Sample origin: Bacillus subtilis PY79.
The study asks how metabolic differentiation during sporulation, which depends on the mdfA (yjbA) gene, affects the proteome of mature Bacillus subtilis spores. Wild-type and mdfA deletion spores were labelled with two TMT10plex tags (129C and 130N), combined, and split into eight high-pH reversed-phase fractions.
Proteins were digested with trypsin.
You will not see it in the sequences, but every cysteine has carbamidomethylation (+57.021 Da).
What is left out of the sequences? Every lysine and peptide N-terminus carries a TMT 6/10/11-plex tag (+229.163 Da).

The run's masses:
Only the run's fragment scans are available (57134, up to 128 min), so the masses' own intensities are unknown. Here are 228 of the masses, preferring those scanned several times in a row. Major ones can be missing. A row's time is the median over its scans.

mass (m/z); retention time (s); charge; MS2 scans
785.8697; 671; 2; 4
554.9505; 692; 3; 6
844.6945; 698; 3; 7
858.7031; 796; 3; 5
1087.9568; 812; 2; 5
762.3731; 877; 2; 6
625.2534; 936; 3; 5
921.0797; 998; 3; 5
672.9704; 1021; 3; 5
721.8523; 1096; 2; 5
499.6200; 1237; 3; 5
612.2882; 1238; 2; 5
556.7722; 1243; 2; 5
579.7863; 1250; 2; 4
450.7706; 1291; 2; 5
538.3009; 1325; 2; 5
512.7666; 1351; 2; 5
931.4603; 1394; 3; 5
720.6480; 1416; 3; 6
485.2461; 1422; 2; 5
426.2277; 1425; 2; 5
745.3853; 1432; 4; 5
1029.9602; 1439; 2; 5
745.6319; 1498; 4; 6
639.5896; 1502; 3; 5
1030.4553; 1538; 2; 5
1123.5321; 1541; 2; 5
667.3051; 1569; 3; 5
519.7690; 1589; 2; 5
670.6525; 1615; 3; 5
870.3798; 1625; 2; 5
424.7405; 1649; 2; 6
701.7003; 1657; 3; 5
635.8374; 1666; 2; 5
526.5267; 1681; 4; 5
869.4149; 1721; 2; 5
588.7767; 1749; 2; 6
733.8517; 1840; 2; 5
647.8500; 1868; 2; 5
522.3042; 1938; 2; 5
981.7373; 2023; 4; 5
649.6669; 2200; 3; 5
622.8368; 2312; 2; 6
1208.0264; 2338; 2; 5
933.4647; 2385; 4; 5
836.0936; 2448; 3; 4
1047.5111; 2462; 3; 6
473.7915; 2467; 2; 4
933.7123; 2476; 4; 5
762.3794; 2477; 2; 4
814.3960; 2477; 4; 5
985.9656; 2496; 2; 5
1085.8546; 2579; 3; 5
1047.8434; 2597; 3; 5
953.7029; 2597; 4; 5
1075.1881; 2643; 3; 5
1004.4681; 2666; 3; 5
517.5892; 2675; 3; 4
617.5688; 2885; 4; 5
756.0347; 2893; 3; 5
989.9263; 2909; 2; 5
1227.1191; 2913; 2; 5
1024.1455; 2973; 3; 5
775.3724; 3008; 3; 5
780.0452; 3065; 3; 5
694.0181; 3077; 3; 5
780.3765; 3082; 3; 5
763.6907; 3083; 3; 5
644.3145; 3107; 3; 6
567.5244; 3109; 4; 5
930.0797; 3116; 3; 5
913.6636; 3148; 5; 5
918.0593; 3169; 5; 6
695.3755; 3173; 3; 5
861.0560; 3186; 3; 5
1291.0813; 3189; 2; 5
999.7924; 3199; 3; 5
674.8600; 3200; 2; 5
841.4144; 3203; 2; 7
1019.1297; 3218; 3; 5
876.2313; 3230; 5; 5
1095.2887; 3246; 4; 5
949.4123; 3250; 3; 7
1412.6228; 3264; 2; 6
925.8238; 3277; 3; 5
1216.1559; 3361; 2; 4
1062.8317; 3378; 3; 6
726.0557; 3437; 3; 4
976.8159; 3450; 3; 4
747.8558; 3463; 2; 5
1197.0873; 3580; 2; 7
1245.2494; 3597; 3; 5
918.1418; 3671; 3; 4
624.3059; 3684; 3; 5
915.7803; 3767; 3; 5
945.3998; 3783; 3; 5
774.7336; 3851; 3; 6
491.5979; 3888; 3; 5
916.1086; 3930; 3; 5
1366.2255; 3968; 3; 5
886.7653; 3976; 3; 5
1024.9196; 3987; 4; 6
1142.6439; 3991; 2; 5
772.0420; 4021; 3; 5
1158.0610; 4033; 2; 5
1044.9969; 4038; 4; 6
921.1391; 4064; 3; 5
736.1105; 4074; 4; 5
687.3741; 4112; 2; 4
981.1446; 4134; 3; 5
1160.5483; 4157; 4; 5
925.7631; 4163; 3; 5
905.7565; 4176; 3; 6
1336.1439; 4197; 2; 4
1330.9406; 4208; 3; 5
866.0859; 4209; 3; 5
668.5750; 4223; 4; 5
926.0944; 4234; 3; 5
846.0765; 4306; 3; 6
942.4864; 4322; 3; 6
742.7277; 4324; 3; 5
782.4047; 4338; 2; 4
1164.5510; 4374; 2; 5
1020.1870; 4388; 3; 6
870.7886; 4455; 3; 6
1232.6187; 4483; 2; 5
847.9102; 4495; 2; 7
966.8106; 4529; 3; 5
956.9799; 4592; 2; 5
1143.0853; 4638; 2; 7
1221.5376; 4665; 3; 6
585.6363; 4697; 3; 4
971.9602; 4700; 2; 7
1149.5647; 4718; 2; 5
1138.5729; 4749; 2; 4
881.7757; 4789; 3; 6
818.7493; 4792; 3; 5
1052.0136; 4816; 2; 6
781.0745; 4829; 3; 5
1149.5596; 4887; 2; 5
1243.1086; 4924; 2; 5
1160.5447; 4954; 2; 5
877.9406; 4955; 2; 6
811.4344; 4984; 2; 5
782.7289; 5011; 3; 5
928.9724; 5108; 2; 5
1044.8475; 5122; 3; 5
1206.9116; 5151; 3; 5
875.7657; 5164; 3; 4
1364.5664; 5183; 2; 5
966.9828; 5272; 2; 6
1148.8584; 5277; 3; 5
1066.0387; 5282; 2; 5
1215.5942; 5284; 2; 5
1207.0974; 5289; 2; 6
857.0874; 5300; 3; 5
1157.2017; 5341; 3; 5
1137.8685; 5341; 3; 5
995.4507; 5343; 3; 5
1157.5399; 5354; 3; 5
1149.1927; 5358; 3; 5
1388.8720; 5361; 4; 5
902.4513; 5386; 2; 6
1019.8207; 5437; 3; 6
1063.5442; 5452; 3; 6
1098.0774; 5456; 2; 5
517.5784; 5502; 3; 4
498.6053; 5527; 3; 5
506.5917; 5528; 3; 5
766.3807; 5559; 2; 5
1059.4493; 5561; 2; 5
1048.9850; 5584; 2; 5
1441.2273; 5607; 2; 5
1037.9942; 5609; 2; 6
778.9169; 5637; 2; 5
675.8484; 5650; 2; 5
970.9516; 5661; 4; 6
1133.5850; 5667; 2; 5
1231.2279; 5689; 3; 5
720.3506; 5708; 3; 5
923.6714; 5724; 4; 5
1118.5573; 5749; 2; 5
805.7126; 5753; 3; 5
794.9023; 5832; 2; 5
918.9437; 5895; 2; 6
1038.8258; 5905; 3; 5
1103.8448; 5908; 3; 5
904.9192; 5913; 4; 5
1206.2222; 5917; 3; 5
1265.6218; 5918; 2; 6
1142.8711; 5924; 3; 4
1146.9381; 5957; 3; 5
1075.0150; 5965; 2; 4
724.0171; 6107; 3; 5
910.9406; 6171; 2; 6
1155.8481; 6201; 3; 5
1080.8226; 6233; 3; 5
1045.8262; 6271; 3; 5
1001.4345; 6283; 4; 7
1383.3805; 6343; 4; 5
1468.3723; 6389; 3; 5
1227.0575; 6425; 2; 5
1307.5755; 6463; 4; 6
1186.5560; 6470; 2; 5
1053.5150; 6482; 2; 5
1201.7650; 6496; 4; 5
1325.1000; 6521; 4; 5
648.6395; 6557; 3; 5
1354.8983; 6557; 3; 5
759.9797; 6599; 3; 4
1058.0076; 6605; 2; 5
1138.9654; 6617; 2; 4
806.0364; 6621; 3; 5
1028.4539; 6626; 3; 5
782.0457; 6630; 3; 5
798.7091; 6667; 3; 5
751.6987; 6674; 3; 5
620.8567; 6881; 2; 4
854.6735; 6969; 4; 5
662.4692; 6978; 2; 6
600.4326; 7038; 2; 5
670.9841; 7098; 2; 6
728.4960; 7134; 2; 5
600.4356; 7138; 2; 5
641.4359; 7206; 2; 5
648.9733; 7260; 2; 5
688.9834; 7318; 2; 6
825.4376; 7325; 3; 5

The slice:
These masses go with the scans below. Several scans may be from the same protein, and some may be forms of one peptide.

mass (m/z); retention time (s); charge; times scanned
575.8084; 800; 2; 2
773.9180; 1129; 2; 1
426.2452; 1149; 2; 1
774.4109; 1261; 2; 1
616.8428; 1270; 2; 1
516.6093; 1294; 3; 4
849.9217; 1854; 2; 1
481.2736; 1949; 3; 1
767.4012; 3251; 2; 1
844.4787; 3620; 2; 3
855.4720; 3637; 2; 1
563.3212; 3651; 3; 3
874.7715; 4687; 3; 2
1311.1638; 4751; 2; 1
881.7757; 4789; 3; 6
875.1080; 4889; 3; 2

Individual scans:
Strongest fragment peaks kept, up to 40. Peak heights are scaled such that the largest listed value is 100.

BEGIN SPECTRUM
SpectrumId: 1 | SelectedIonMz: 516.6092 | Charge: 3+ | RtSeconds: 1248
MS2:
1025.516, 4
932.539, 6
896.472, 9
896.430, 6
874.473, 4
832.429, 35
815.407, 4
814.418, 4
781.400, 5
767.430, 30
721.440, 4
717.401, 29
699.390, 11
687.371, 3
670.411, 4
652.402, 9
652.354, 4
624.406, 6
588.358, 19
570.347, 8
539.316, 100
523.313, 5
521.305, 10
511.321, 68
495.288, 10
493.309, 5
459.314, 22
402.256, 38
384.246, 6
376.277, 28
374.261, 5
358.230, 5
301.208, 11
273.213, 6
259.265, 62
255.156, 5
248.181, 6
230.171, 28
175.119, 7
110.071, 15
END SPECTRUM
First choice: ATHIN[Deamidated]EEM[Oxidation]K
How sure: high, 99%
Source protein: Bifunctional malic/malolactic enzyme (ytsJ, O34962)
Peak assignments:
  110.071 immonium H
  230.171 intact tag
  273.213 a1
  301.208 b1
  374.261 a2
  376.277 y1
  384.246 b2-H2O
  402.256 b2
  459.314 y2-CH4SO
  511.321 a3
  521.305 b3-H2O
  523.313 y2
  539.316 b3
  588.358 y3-CH4SO
  624.406 a4
  652.354 y3
  652.402 b4
  717.401 y4-CH4SO
  767.430 b5
  781.400 y4
  832.429 y5-CH4SO
  896.430 y5
  896.472 b6
  1025.516 b7

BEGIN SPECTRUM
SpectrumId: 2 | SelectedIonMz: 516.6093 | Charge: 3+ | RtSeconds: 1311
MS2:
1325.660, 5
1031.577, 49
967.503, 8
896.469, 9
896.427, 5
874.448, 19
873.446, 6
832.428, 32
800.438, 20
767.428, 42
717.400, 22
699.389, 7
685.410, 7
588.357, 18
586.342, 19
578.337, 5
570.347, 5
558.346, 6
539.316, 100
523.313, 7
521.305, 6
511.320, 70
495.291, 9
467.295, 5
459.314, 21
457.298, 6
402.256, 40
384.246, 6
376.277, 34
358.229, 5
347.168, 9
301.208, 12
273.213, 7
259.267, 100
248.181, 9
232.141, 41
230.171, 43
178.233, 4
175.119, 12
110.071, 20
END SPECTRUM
Same precursor as scan 1. Recurring here: scan 1's b1, b2, b3, b5, b6, y1, y2 and y5.
First choice: ATHIN[Deamidated]EEM[Oxidation]K
How sure: high, 99%
Source protein: Bifunctional malic/malolactic enzyme (ytsJ, O34962)
Peak assignments:
  110.071 immonium H
  230.171 intact tag
  273.213 a1
  301.208 b1
  376.277 y1
  384.246 b2-H2O
  402.256 b2
  459.314 y2-CH4SO
  511.320 a3
  521.305 b3-H2O
  523.313 y2
  539.316 b3
  588.357 y3-CH4SO
  717.400 y4-CH4SO
  767.428 b5
  832.428 y5-CH4SO
  896.427 y5
  896.469 b6

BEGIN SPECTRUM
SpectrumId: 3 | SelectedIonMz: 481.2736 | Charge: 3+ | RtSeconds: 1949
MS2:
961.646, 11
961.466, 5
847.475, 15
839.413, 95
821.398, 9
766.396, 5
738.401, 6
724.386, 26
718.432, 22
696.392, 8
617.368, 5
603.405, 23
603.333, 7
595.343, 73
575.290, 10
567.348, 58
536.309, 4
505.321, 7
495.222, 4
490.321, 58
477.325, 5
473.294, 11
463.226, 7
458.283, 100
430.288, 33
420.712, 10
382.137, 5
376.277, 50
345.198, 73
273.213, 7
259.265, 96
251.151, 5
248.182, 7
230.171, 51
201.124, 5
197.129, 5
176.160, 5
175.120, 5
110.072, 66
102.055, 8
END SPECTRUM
First choice: DIHEDINK
How sure: high, 99%
Source protein: Bifunctional malic/malolactic enzyme (ytsJ, O34962)
Peak assignments:
  102.055 immonium E
  110.072 immonium H
  230.171 intact tag
  251.151 internal IH
  345.198 b1
  376.277 y1
  382.137 internal HED
  430.288 a2
  458.283 b2
  473.294 y2-NH3
  490.321 y2
  495.222 internal IHED
  567.348 a3
  595.343 b3
  603.405 y3
  696.392 a4
  718.432 y4
  724.386 b4
  821.398 b5-H2O
  839.413 b5
  847.475 y5

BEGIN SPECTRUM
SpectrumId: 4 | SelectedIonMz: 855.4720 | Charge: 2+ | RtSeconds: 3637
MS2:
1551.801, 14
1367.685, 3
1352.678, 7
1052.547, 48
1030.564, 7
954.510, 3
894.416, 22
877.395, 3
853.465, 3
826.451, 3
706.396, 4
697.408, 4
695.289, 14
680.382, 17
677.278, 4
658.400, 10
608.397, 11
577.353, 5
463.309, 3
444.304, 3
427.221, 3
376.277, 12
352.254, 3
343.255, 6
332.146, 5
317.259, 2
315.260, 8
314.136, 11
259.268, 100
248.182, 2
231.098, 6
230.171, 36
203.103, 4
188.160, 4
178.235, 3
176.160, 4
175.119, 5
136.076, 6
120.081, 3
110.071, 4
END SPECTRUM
First choice: no peptide assigned

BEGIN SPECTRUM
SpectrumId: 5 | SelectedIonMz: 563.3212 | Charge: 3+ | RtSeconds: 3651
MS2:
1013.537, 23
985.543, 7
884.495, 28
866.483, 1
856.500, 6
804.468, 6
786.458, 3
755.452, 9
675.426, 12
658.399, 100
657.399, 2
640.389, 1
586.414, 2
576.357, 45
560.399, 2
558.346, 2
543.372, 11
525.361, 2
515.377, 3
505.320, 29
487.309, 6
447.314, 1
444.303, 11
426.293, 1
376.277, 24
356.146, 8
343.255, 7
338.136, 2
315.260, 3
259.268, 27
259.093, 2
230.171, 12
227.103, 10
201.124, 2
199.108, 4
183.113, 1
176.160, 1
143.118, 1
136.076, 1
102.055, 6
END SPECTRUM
First choice: ITVDPEEVAEK
How sure: high, 99%
Source protein: Bifunctional malic/malolactic enzyme (ytsJ, O34962)
Peak assignments:
  102.055 immonium E
  183.113 internal TV-H2O
  199.108 internal PE-CO
  201.124 internal TV
  227.103 internal PE
  230.171 intact tag
  259.093 internal EE
  315.260 a1
  338.136 internal PEE-H2O
  343.255 b1
  356.146 internal PEE
  376.277 y1
  426.293 b2-H2O
  444.303 b2
  487.309 y2-H2O
  505.320 y2
  515.377 a3
  525.361 b3-H2O
  543.372 b3
  558.346 y3-H2O
  576.357 y3
  640.389 b4-H2O
  658.399 b4
  675.426 y4
  755.452 b5
  786.458 y5-H2O
  804.468 y5
  856.500 a6
  866.483 b6-H2O
  884.495 b6
  985.543 a7
  1013.537 b7

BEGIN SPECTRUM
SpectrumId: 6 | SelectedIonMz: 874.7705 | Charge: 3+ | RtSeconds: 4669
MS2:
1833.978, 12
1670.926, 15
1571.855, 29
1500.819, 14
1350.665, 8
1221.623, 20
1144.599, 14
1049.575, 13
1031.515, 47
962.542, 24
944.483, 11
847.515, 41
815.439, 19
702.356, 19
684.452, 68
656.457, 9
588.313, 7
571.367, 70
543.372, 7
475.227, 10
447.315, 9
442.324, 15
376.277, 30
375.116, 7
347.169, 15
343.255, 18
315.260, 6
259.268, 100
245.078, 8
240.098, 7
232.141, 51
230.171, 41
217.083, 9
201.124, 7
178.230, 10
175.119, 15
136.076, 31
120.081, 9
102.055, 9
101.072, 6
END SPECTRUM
First choice: LVEIYN[Deamidated]SGDEQISELNIQDGR
How sure: high, 99%
Source protein: Signal recognition particle receptor FtsY (ftsY, P51835)
Peak assignments:
  101.072 immonium Q
  102.055 immonium E
  136.076 immonium Y
  175.119 y1
  201.124 internal IS
  217.083 internal SE
  230.171 intact tag
  232.141 y2
  245.078 internal DE
  315.260 a1
  343.255 b1
  347.169 y3
  375.116 internal N[Deamidated]SGD
  442.324 b2
  475.227 y4
  543.372 a3
  571.367 b3
  588.313 y5
  656.457 a4
  684.452 b4
  702.356 y6
  815.439 y7
  847.515 b5
  944.483 y8
  962.542 b6
  1031.515 y9
  1049.575 b7
  1144.599 y10
  1221.623 b9
  1350.665 b10

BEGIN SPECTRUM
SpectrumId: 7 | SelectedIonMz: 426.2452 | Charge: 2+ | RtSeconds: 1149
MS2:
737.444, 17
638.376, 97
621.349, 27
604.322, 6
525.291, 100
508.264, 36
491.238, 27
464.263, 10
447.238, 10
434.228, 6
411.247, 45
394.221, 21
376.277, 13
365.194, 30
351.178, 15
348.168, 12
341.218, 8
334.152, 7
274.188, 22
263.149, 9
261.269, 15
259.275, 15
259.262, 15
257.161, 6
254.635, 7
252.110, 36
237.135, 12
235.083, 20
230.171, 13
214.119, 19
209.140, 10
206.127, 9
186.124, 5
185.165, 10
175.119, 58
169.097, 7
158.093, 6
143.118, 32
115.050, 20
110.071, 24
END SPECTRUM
First choice: no peptide assigned

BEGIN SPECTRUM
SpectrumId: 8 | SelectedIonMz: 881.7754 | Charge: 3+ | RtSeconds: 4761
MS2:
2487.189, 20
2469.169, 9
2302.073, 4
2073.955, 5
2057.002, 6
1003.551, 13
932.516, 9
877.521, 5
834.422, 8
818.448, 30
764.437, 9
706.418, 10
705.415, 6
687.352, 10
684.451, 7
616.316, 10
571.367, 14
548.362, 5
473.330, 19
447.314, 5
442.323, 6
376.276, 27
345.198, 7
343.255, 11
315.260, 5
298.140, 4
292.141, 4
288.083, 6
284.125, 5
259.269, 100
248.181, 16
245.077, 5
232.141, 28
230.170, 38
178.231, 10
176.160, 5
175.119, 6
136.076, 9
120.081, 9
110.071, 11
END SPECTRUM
First choice: LVEIYNSGDEQISELNIQDGR with a sodium ion in place of a proton (+21.982 Da); the site is not settled
How sure: low, 40%
Source protein: Signal recognition particle receptor FtsY (ftsY, P51835), if the peptide is right
Peak assignments:
  136.076 immonium Y
  175.119 y1
  230.170 intact tag
  232.141 y2
  315.260 a1
  343.255 b1
  442.323 b2
  571.367 b3
  684.451 b4

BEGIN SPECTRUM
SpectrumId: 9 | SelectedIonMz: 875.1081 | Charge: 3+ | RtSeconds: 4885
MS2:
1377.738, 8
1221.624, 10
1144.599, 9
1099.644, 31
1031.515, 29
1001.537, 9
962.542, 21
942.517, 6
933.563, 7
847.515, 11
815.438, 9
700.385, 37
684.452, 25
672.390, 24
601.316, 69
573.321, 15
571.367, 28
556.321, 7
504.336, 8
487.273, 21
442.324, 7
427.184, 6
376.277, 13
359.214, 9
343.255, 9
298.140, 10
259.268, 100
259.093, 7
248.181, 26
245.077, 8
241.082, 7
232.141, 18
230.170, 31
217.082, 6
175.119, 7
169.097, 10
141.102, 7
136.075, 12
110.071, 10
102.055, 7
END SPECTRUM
First choice: LVEIYN[Deamidated]SGDEQISELNIQDGR with an M+1 precursor
How sure: fairly high, 90%
Source protein: Signal recognition particle receptor FtsY (ftsY, P51835)
Peak assignments:
  102.055 immonium E
  136.075 immonium Y
  175.119 y1
  230.170 intact tag
  232.141 y2
  343.255 b1
  442.324 b2
  571.367 b3
  684.452 b4
  815.438 y7
  847.515 b5
  962.542 b6
  1031.515 y9
  1144.599 y10
  1221.624 b9

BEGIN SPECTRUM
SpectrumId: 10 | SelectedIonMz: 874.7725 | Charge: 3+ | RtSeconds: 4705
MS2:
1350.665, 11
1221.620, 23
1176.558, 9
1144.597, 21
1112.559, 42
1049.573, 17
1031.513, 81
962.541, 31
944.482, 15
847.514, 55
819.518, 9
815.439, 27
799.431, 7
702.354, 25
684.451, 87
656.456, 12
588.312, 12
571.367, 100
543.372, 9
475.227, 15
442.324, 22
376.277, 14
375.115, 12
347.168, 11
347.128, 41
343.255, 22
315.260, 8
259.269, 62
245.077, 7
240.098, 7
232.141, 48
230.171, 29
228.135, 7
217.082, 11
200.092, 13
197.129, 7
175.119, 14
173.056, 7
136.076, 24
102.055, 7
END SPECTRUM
Same precursor as scan 6. Shared peaks include scan 6's y3, y4, y5, y6, y7, y8, y9 and y10.
First choice: LVEIYN[Deamidated]SGDEQISELNIQDGR
How sure: high, 99%
Source protein: Signal recognition particle receptor FtsY (ftsY, P51835)
Peak assignments:
  102.055 immonium E
  136.076 immonium Y
  173.056 internal GD
  175.119 y1
  217.082 internal SE
  228.135 internal LN
  230.171 intact tag
  232.141 y2
  245.077 internal DE
  315.260 a1
  343.255 b1
  347.168 y3
  375.115 internal N[Deamidated]SGD
  442.324 b2
  475.227 y4
  543.372 a3
  571.367 b3
  588.312 y5
  656.456 a4
  684.451 b4
  702.354 y6
  815.439 y7
  819.518 a5
  847.514 b5
  944.482 y8
  962.541 b6
  1031.513 y9
  1049.573 b7
  1144.597 y10
  1221.620 b9
  1350.665 b10

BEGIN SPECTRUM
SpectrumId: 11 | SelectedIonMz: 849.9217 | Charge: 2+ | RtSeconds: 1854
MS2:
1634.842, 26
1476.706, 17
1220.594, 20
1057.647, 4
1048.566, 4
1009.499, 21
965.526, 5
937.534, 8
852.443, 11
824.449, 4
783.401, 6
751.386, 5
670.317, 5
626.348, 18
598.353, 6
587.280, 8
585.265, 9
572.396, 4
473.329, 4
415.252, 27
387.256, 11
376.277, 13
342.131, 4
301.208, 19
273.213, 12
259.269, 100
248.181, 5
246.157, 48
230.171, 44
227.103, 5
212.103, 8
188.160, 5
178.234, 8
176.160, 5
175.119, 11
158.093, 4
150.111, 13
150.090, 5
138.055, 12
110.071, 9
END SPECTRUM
First choice: ANPNPEIM[Oxidation]PEDAR
How sure: high, 99%
Source protein: Bifunctional malic/malolactic enzyme (ytsJ, O34962)
Peak assignments:
  158.093 y1-NH3
  175.119 y1
  230.171 intact tag
  246.157 y2
  273.213 a1
  301.208 b1
  342.131 internal PED
  387.256 a2
  415.252 b2
  585.265 y10-H2O(2+)
  587.280 y5
  598.353 a4
  626.348 b4
  670.317 y6-CH4SO
  783.401 y7-CH4SO
  824.449 a6
  852.443 b6
  937.534 a7
  965.526 b7
  1009.499 y9-CH4SO
  1048.566 b8-CH4SO
  1220.594 y11-CH4SO

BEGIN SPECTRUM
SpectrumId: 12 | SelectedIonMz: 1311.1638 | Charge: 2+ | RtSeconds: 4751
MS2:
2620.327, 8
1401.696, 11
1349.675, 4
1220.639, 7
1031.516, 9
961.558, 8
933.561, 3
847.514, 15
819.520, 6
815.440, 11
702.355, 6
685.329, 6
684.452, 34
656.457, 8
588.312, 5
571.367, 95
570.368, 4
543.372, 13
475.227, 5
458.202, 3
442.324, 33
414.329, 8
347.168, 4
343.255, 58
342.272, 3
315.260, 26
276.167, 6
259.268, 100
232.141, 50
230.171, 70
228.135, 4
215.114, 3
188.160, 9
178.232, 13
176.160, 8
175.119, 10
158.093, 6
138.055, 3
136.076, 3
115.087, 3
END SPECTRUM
Against scan 6, the neutral mass is about 0.98 Da lighter. The peaks in common include scan 6's y1, y2, y3, y4, y5, y6, y7 and y9. Shifted by that mass: scan 6's b6 to 961.558, b9 to 1220.639, b10 to 1349.675.
First choice: LVEIYNSGDEQISELNIQDGR
How sure: high, 99%
Source protein: Signal recognition particle receptor FtsY (ftsY, P51835)
Peak assignments:
  136.076 immonium Y
  158.093 y1-NH3
  175.119 y1
  215.114 y2-NH3
  228.135 internal LN
  230.171 intact tag
  232.141 y2
  315.260 a1
  343.255 b1
  347.168 y3
  414.329 a2
  442.324 b2
  458.202 y4-NH3
  475.227 y4
  543.372 a3
  571.367 b3
  588.312 y5
  656.457 a4
  684.452 b4
  685.329 y6-NH3
  702.355 y6
  815.440 y7
  819.520 a5
  847.514 b5
  933.561 a6
  961.558 b6
  1031.516 y9
  1220.639 b9
  1349.675 b10
  1401.696 y12

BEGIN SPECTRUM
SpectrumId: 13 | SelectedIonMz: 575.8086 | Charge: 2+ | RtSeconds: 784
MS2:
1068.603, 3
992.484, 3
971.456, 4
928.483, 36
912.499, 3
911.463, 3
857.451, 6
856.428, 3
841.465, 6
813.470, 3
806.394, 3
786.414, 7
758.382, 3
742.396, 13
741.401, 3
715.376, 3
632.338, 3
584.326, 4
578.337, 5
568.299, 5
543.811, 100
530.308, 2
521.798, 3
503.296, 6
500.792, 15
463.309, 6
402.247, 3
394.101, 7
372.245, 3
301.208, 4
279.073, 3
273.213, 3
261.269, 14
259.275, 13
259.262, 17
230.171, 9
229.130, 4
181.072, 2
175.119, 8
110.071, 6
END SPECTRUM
First choice: AAM[Oxidation]ETGVAR
How sure: fairly high, 90%
Source protein: Bifunctional malic/malolactic enzyme (ytsJ, O34962)
Peak assignments:
  175.119 y1
  229.130 y2-NH3
  230.171 intact tag
  273.213 a1
  301.208 b1
  372.245 b2
  402.247 y4
  503.296 y5
  543.811 precursor-CH4SO(2+)
  584.326 b4-CH4SO
  632.338 y6
  715.376 y7-CH4SO
  742.396 b6-CH4SO
  786.414 y8-CH4SO
  806.394 b6
  841.465 b7-CH4SO
  912.499 b8-CH4SO

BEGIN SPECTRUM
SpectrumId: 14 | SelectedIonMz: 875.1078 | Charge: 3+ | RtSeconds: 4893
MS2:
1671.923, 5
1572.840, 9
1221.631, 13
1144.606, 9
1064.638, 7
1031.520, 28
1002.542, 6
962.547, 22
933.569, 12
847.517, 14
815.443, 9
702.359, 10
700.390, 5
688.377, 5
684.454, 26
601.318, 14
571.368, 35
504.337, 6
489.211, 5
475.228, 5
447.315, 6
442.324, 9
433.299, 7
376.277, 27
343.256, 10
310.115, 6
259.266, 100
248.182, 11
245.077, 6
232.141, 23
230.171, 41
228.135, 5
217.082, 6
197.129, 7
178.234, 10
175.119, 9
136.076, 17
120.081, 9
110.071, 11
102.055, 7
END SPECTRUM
First choice: LVEIYN[Deamidated]SGDEQISELNIQDGR with an M+1 precursor
How sure: fairly high, 90%
Source protein: Signal recognition particle receptor FtsY (ftsY, P51835)
Peak assignments:
  102.055 immonium E
  136.076 immonium Y
  175.119 y1
  217.082 internal SE
  228.135 internal LN
  230.171 intact tag
  232.141 y2
  245.077 internal DE
  343.256 b1
  442.324 b2
  475.228 y4
  571.368 b3
  684.454 b4
  702.359 y6
  815.443 y7
  847.517 b5
  962.547 b6
  1031.520 y9
  1144.606 y10
  1221.631 b9

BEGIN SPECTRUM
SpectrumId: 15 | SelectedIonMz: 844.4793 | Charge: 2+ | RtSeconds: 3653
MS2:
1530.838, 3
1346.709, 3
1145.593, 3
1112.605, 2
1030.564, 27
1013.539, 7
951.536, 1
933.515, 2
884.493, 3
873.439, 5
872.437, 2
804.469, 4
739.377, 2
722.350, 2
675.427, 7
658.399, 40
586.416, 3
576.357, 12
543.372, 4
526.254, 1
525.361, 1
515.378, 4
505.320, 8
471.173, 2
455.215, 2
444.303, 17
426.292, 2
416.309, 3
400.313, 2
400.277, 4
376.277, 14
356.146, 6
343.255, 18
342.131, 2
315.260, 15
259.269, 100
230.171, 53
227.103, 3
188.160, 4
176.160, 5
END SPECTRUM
Same neutral mass as scan 5, in a different charge state and at about the same time. Shared peaks include that scan's b4, b6, b7, y1, y2, y3, y4 and y5.
First choice: ITVDPEEVAEK
How sure: high, 99%
Source protein: Bifunctional malic/malolactic enzyme (ytsJ, O34962)
Peak assignments:
  227.103 internal PE
  230.171 intact tag
  315.260 a1
  342.131 internal DPE
  343.255 b1
  356.146 internal PEE
  376.277 y1
  416.309 a2
  426.292 b2-H2O
  444.303 b2
  455.215 internal PEEV
  471.173 internal DPEE
  505.320 y2
  515.378 a3
  525.361 b3-H2O
  526.254 internal PEEVA
  543.372 b3
  576.357 y3
  658.399 b4
  675.427 y4
  804.469 y5
  884.493 b6
  933.515 y6
  1013.539 b7
  1030.564 y7
  1112.605 b8
  1145.593 y8

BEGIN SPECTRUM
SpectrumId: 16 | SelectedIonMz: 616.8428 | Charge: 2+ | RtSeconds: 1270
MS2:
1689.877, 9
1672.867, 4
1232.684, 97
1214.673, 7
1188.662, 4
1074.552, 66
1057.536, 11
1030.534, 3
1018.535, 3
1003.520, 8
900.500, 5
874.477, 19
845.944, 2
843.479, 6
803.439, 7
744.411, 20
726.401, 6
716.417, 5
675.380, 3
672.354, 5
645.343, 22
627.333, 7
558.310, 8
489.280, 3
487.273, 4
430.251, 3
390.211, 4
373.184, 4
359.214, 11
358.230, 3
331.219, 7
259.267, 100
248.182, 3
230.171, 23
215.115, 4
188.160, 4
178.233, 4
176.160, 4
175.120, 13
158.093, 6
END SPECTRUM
First choice: EAGASVVGTGR
How sure: high, 99%
Source protein: Bifunctional malic/malolactic enzyme (ytsJ, O34962)
Peak assignments:
  158.093 y1-NH3
  175.120 y1
  215.115 y2-NH3
  230.171 intact tag
  331.219 a1
  359.214 b1
  373.184 y4-NH3
  390.211 y4
  430.251 b2
  487.273 b3
  489.280 y5
  558.310 b4
  627.333 b5-H2O
  645.343 b5
  675.380 y7
  716.417 a6
  726.401 b6-H2O
  744.411 b6
  803.439 y9
  843.479 b7
  874.477 y10
  900.500 b8
  1232.684 precursor

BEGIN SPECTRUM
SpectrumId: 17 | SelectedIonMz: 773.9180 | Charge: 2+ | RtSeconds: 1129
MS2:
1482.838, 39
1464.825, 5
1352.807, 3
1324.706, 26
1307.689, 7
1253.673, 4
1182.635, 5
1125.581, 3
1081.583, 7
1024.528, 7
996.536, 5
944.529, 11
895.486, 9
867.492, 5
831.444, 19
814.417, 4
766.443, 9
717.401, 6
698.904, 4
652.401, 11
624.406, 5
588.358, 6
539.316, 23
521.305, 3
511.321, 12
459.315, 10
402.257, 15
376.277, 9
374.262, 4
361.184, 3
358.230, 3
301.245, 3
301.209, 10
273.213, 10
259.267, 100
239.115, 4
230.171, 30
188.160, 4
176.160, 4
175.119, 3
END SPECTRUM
Against scan 1, the neutral mass is about 0.98 Da lighter. Recurring here: scan 1's b1, b2, b3, b4 and y1. Moved by the same mass: scan 1's b5 to 766.443, b6 to 895.486, b7 to 1024.528.
First choice: ATHINEEM[Oxidation]K
How sure: high, 99%
Source protein: Bifunctional malic/malolactic enzyme (ytsJ, O34962)
Peak assignments:
  230.171 intact tag
  273.213 a1
  301.209 b1
  374.262 a2
  376.277 y1
  402.257 b2
  459.315 y2-CH4SO
  511.321 a3
  521.305 b3-H2O
  539.316 b3
  588.358 y3-CH4SO
  624.406 a4
  652.401 b4
  717.401 y4-CH4SO
  766.443 b5
  831.444 y5-CH4SO
  867.492 a6
  895.486 b6
  944.529 y6-CH4SO
  996.536 a7
  1024.528 b7
  1081.583 y7-CH4SO
  1182.635 y8-CH4SO

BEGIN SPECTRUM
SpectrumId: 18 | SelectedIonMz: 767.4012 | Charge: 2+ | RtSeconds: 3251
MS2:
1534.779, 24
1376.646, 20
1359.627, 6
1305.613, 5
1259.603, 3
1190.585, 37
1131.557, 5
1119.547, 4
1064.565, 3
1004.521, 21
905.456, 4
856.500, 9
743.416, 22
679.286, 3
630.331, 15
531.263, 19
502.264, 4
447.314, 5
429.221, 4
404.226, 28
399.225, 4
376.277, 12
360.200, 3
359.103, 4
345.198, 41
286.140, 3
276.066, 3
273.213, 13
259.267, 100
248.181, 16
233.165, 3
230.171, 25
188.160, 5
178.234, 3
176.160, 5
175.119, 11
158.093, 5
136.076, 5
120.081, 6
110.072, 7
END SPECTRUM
First choice: NADVLICDTAGR
How sure: high, 99%
Source protein: Signal recognition particle receptor FtsY (ftsY, P51835)
Peak assignments:
  158.093 y1-NH3
  175.119 y1
  230.171 intact tag
  286.140 internal ADV
  399.225 internal ADVL
  404.226 y4
  679.286 y6
  905.456 y8
  1004.521 y9
  1119.547 y10
  1190.585 y11

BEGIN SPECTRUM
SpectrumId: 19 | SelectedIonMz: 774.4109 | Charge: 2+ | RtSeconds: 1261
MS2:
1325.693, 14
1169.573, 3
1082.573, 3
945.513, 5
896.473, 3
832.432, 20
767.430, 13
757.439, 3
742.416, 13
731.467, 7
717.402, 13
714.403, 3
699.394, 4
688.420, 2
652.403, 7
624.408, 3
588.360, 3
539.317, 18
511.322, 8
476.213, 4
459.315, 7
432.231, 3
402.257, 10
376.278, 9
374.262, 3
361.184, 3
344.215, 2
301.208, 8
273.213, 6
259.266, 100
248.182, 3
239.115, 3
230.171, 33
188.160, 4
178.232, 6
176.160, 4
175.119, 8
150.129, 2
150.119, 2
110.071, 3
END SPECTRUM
Same neutral mass as scan 2, in a different charge state. The peaks in common include that scan's b1, b2, b3, b5, b6 and y1.
First choice: ATHIN[Deamidated]EEM[Oxidation]K
How sure: high, 99%
Source protein: Bifunctional malic/malolactic enzyme (ytsJ, O34962)
Peak assignments:
  110.071 immonium H
  230.171 intact tag
  273.213 a1
  301.208 b1
  374.262 a2
  376.278 y1
  402.257 b2
  459.315 y2-CH4SO
  511.322 a3
  539.317 b3
  588.360 y3-CH4SO
  624.408 a4
  652.403 b4
  717.402 y4-CH4SO
  742.416 precursor-CH4SO(2+)
  767.430 b5
  832.432 y5-CH4SO
  896.473 b6
  945.513 y6-CH4SO
  1082.573 y7-CH4SO

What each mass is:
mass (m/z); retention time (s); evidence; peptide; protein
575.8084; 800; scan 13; AAM[Oxidation]ETGVAR; ytsJ
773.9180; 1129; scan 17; ATHINEEM[Oxidation]K; ytsJ
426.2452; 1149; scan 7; no label; -
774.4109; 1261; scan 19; ATHIN[Deamidated]EEM[Oxidation]K; ytsJ
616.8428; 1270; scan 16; EAGASVVGTGR; ytsJ
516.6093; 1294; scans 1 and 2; ATHIN[Deamidated]EEM[Oxidation]K; ytsJ
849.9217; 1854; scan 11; ANPNPEIM[Oxidation]PEDAR; ytsJ
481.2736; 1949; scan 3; DIHEDINK; ytsJ
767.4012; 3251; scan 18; NADVLICDTAGR; ftsY
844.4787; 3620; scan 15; ITVDPEEVAEK; ytsJ
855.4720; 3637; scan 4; no label; -
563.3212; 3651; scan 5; ITVDPEEVAEK; ytsJ
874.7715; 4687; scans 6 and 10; LVEIYN[Deamidated]SGDEQISELNIQDGR; ftsY
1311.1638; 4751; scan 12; LVEIYNSGDEQISELNIQDGR; ftsY
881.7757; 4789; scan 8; LVEIYNSGDEQISELNIQDGR plus a sodium ion in place of a proton (+21.982 Da), site not determined (only a guess); ftsY, if the peptide is right
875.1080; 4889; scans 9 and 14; LVEIYN[Deamidated]SGDEQISELNIQDGR with an M+1 precursor; ftsY

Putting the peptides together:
- Scans 1, 2, 3, 5, 11, 13, 15, 16, 17 and 19: 6 peptides of Bifunctional malic/malolactic enzyme (ytsJ, O34962). These scans cover residues 46-53, 285-308, 333-341 and 382-401 of its 410 residues.
- Scans 6, 9, 10, 12, 14 and 18: 2 peptides of Signal recognition particle receptor FtsY (ftsY, P51835). These scans cover residues 99-119 and 202-213 of its 329 residues. Scan 8 may belong here too.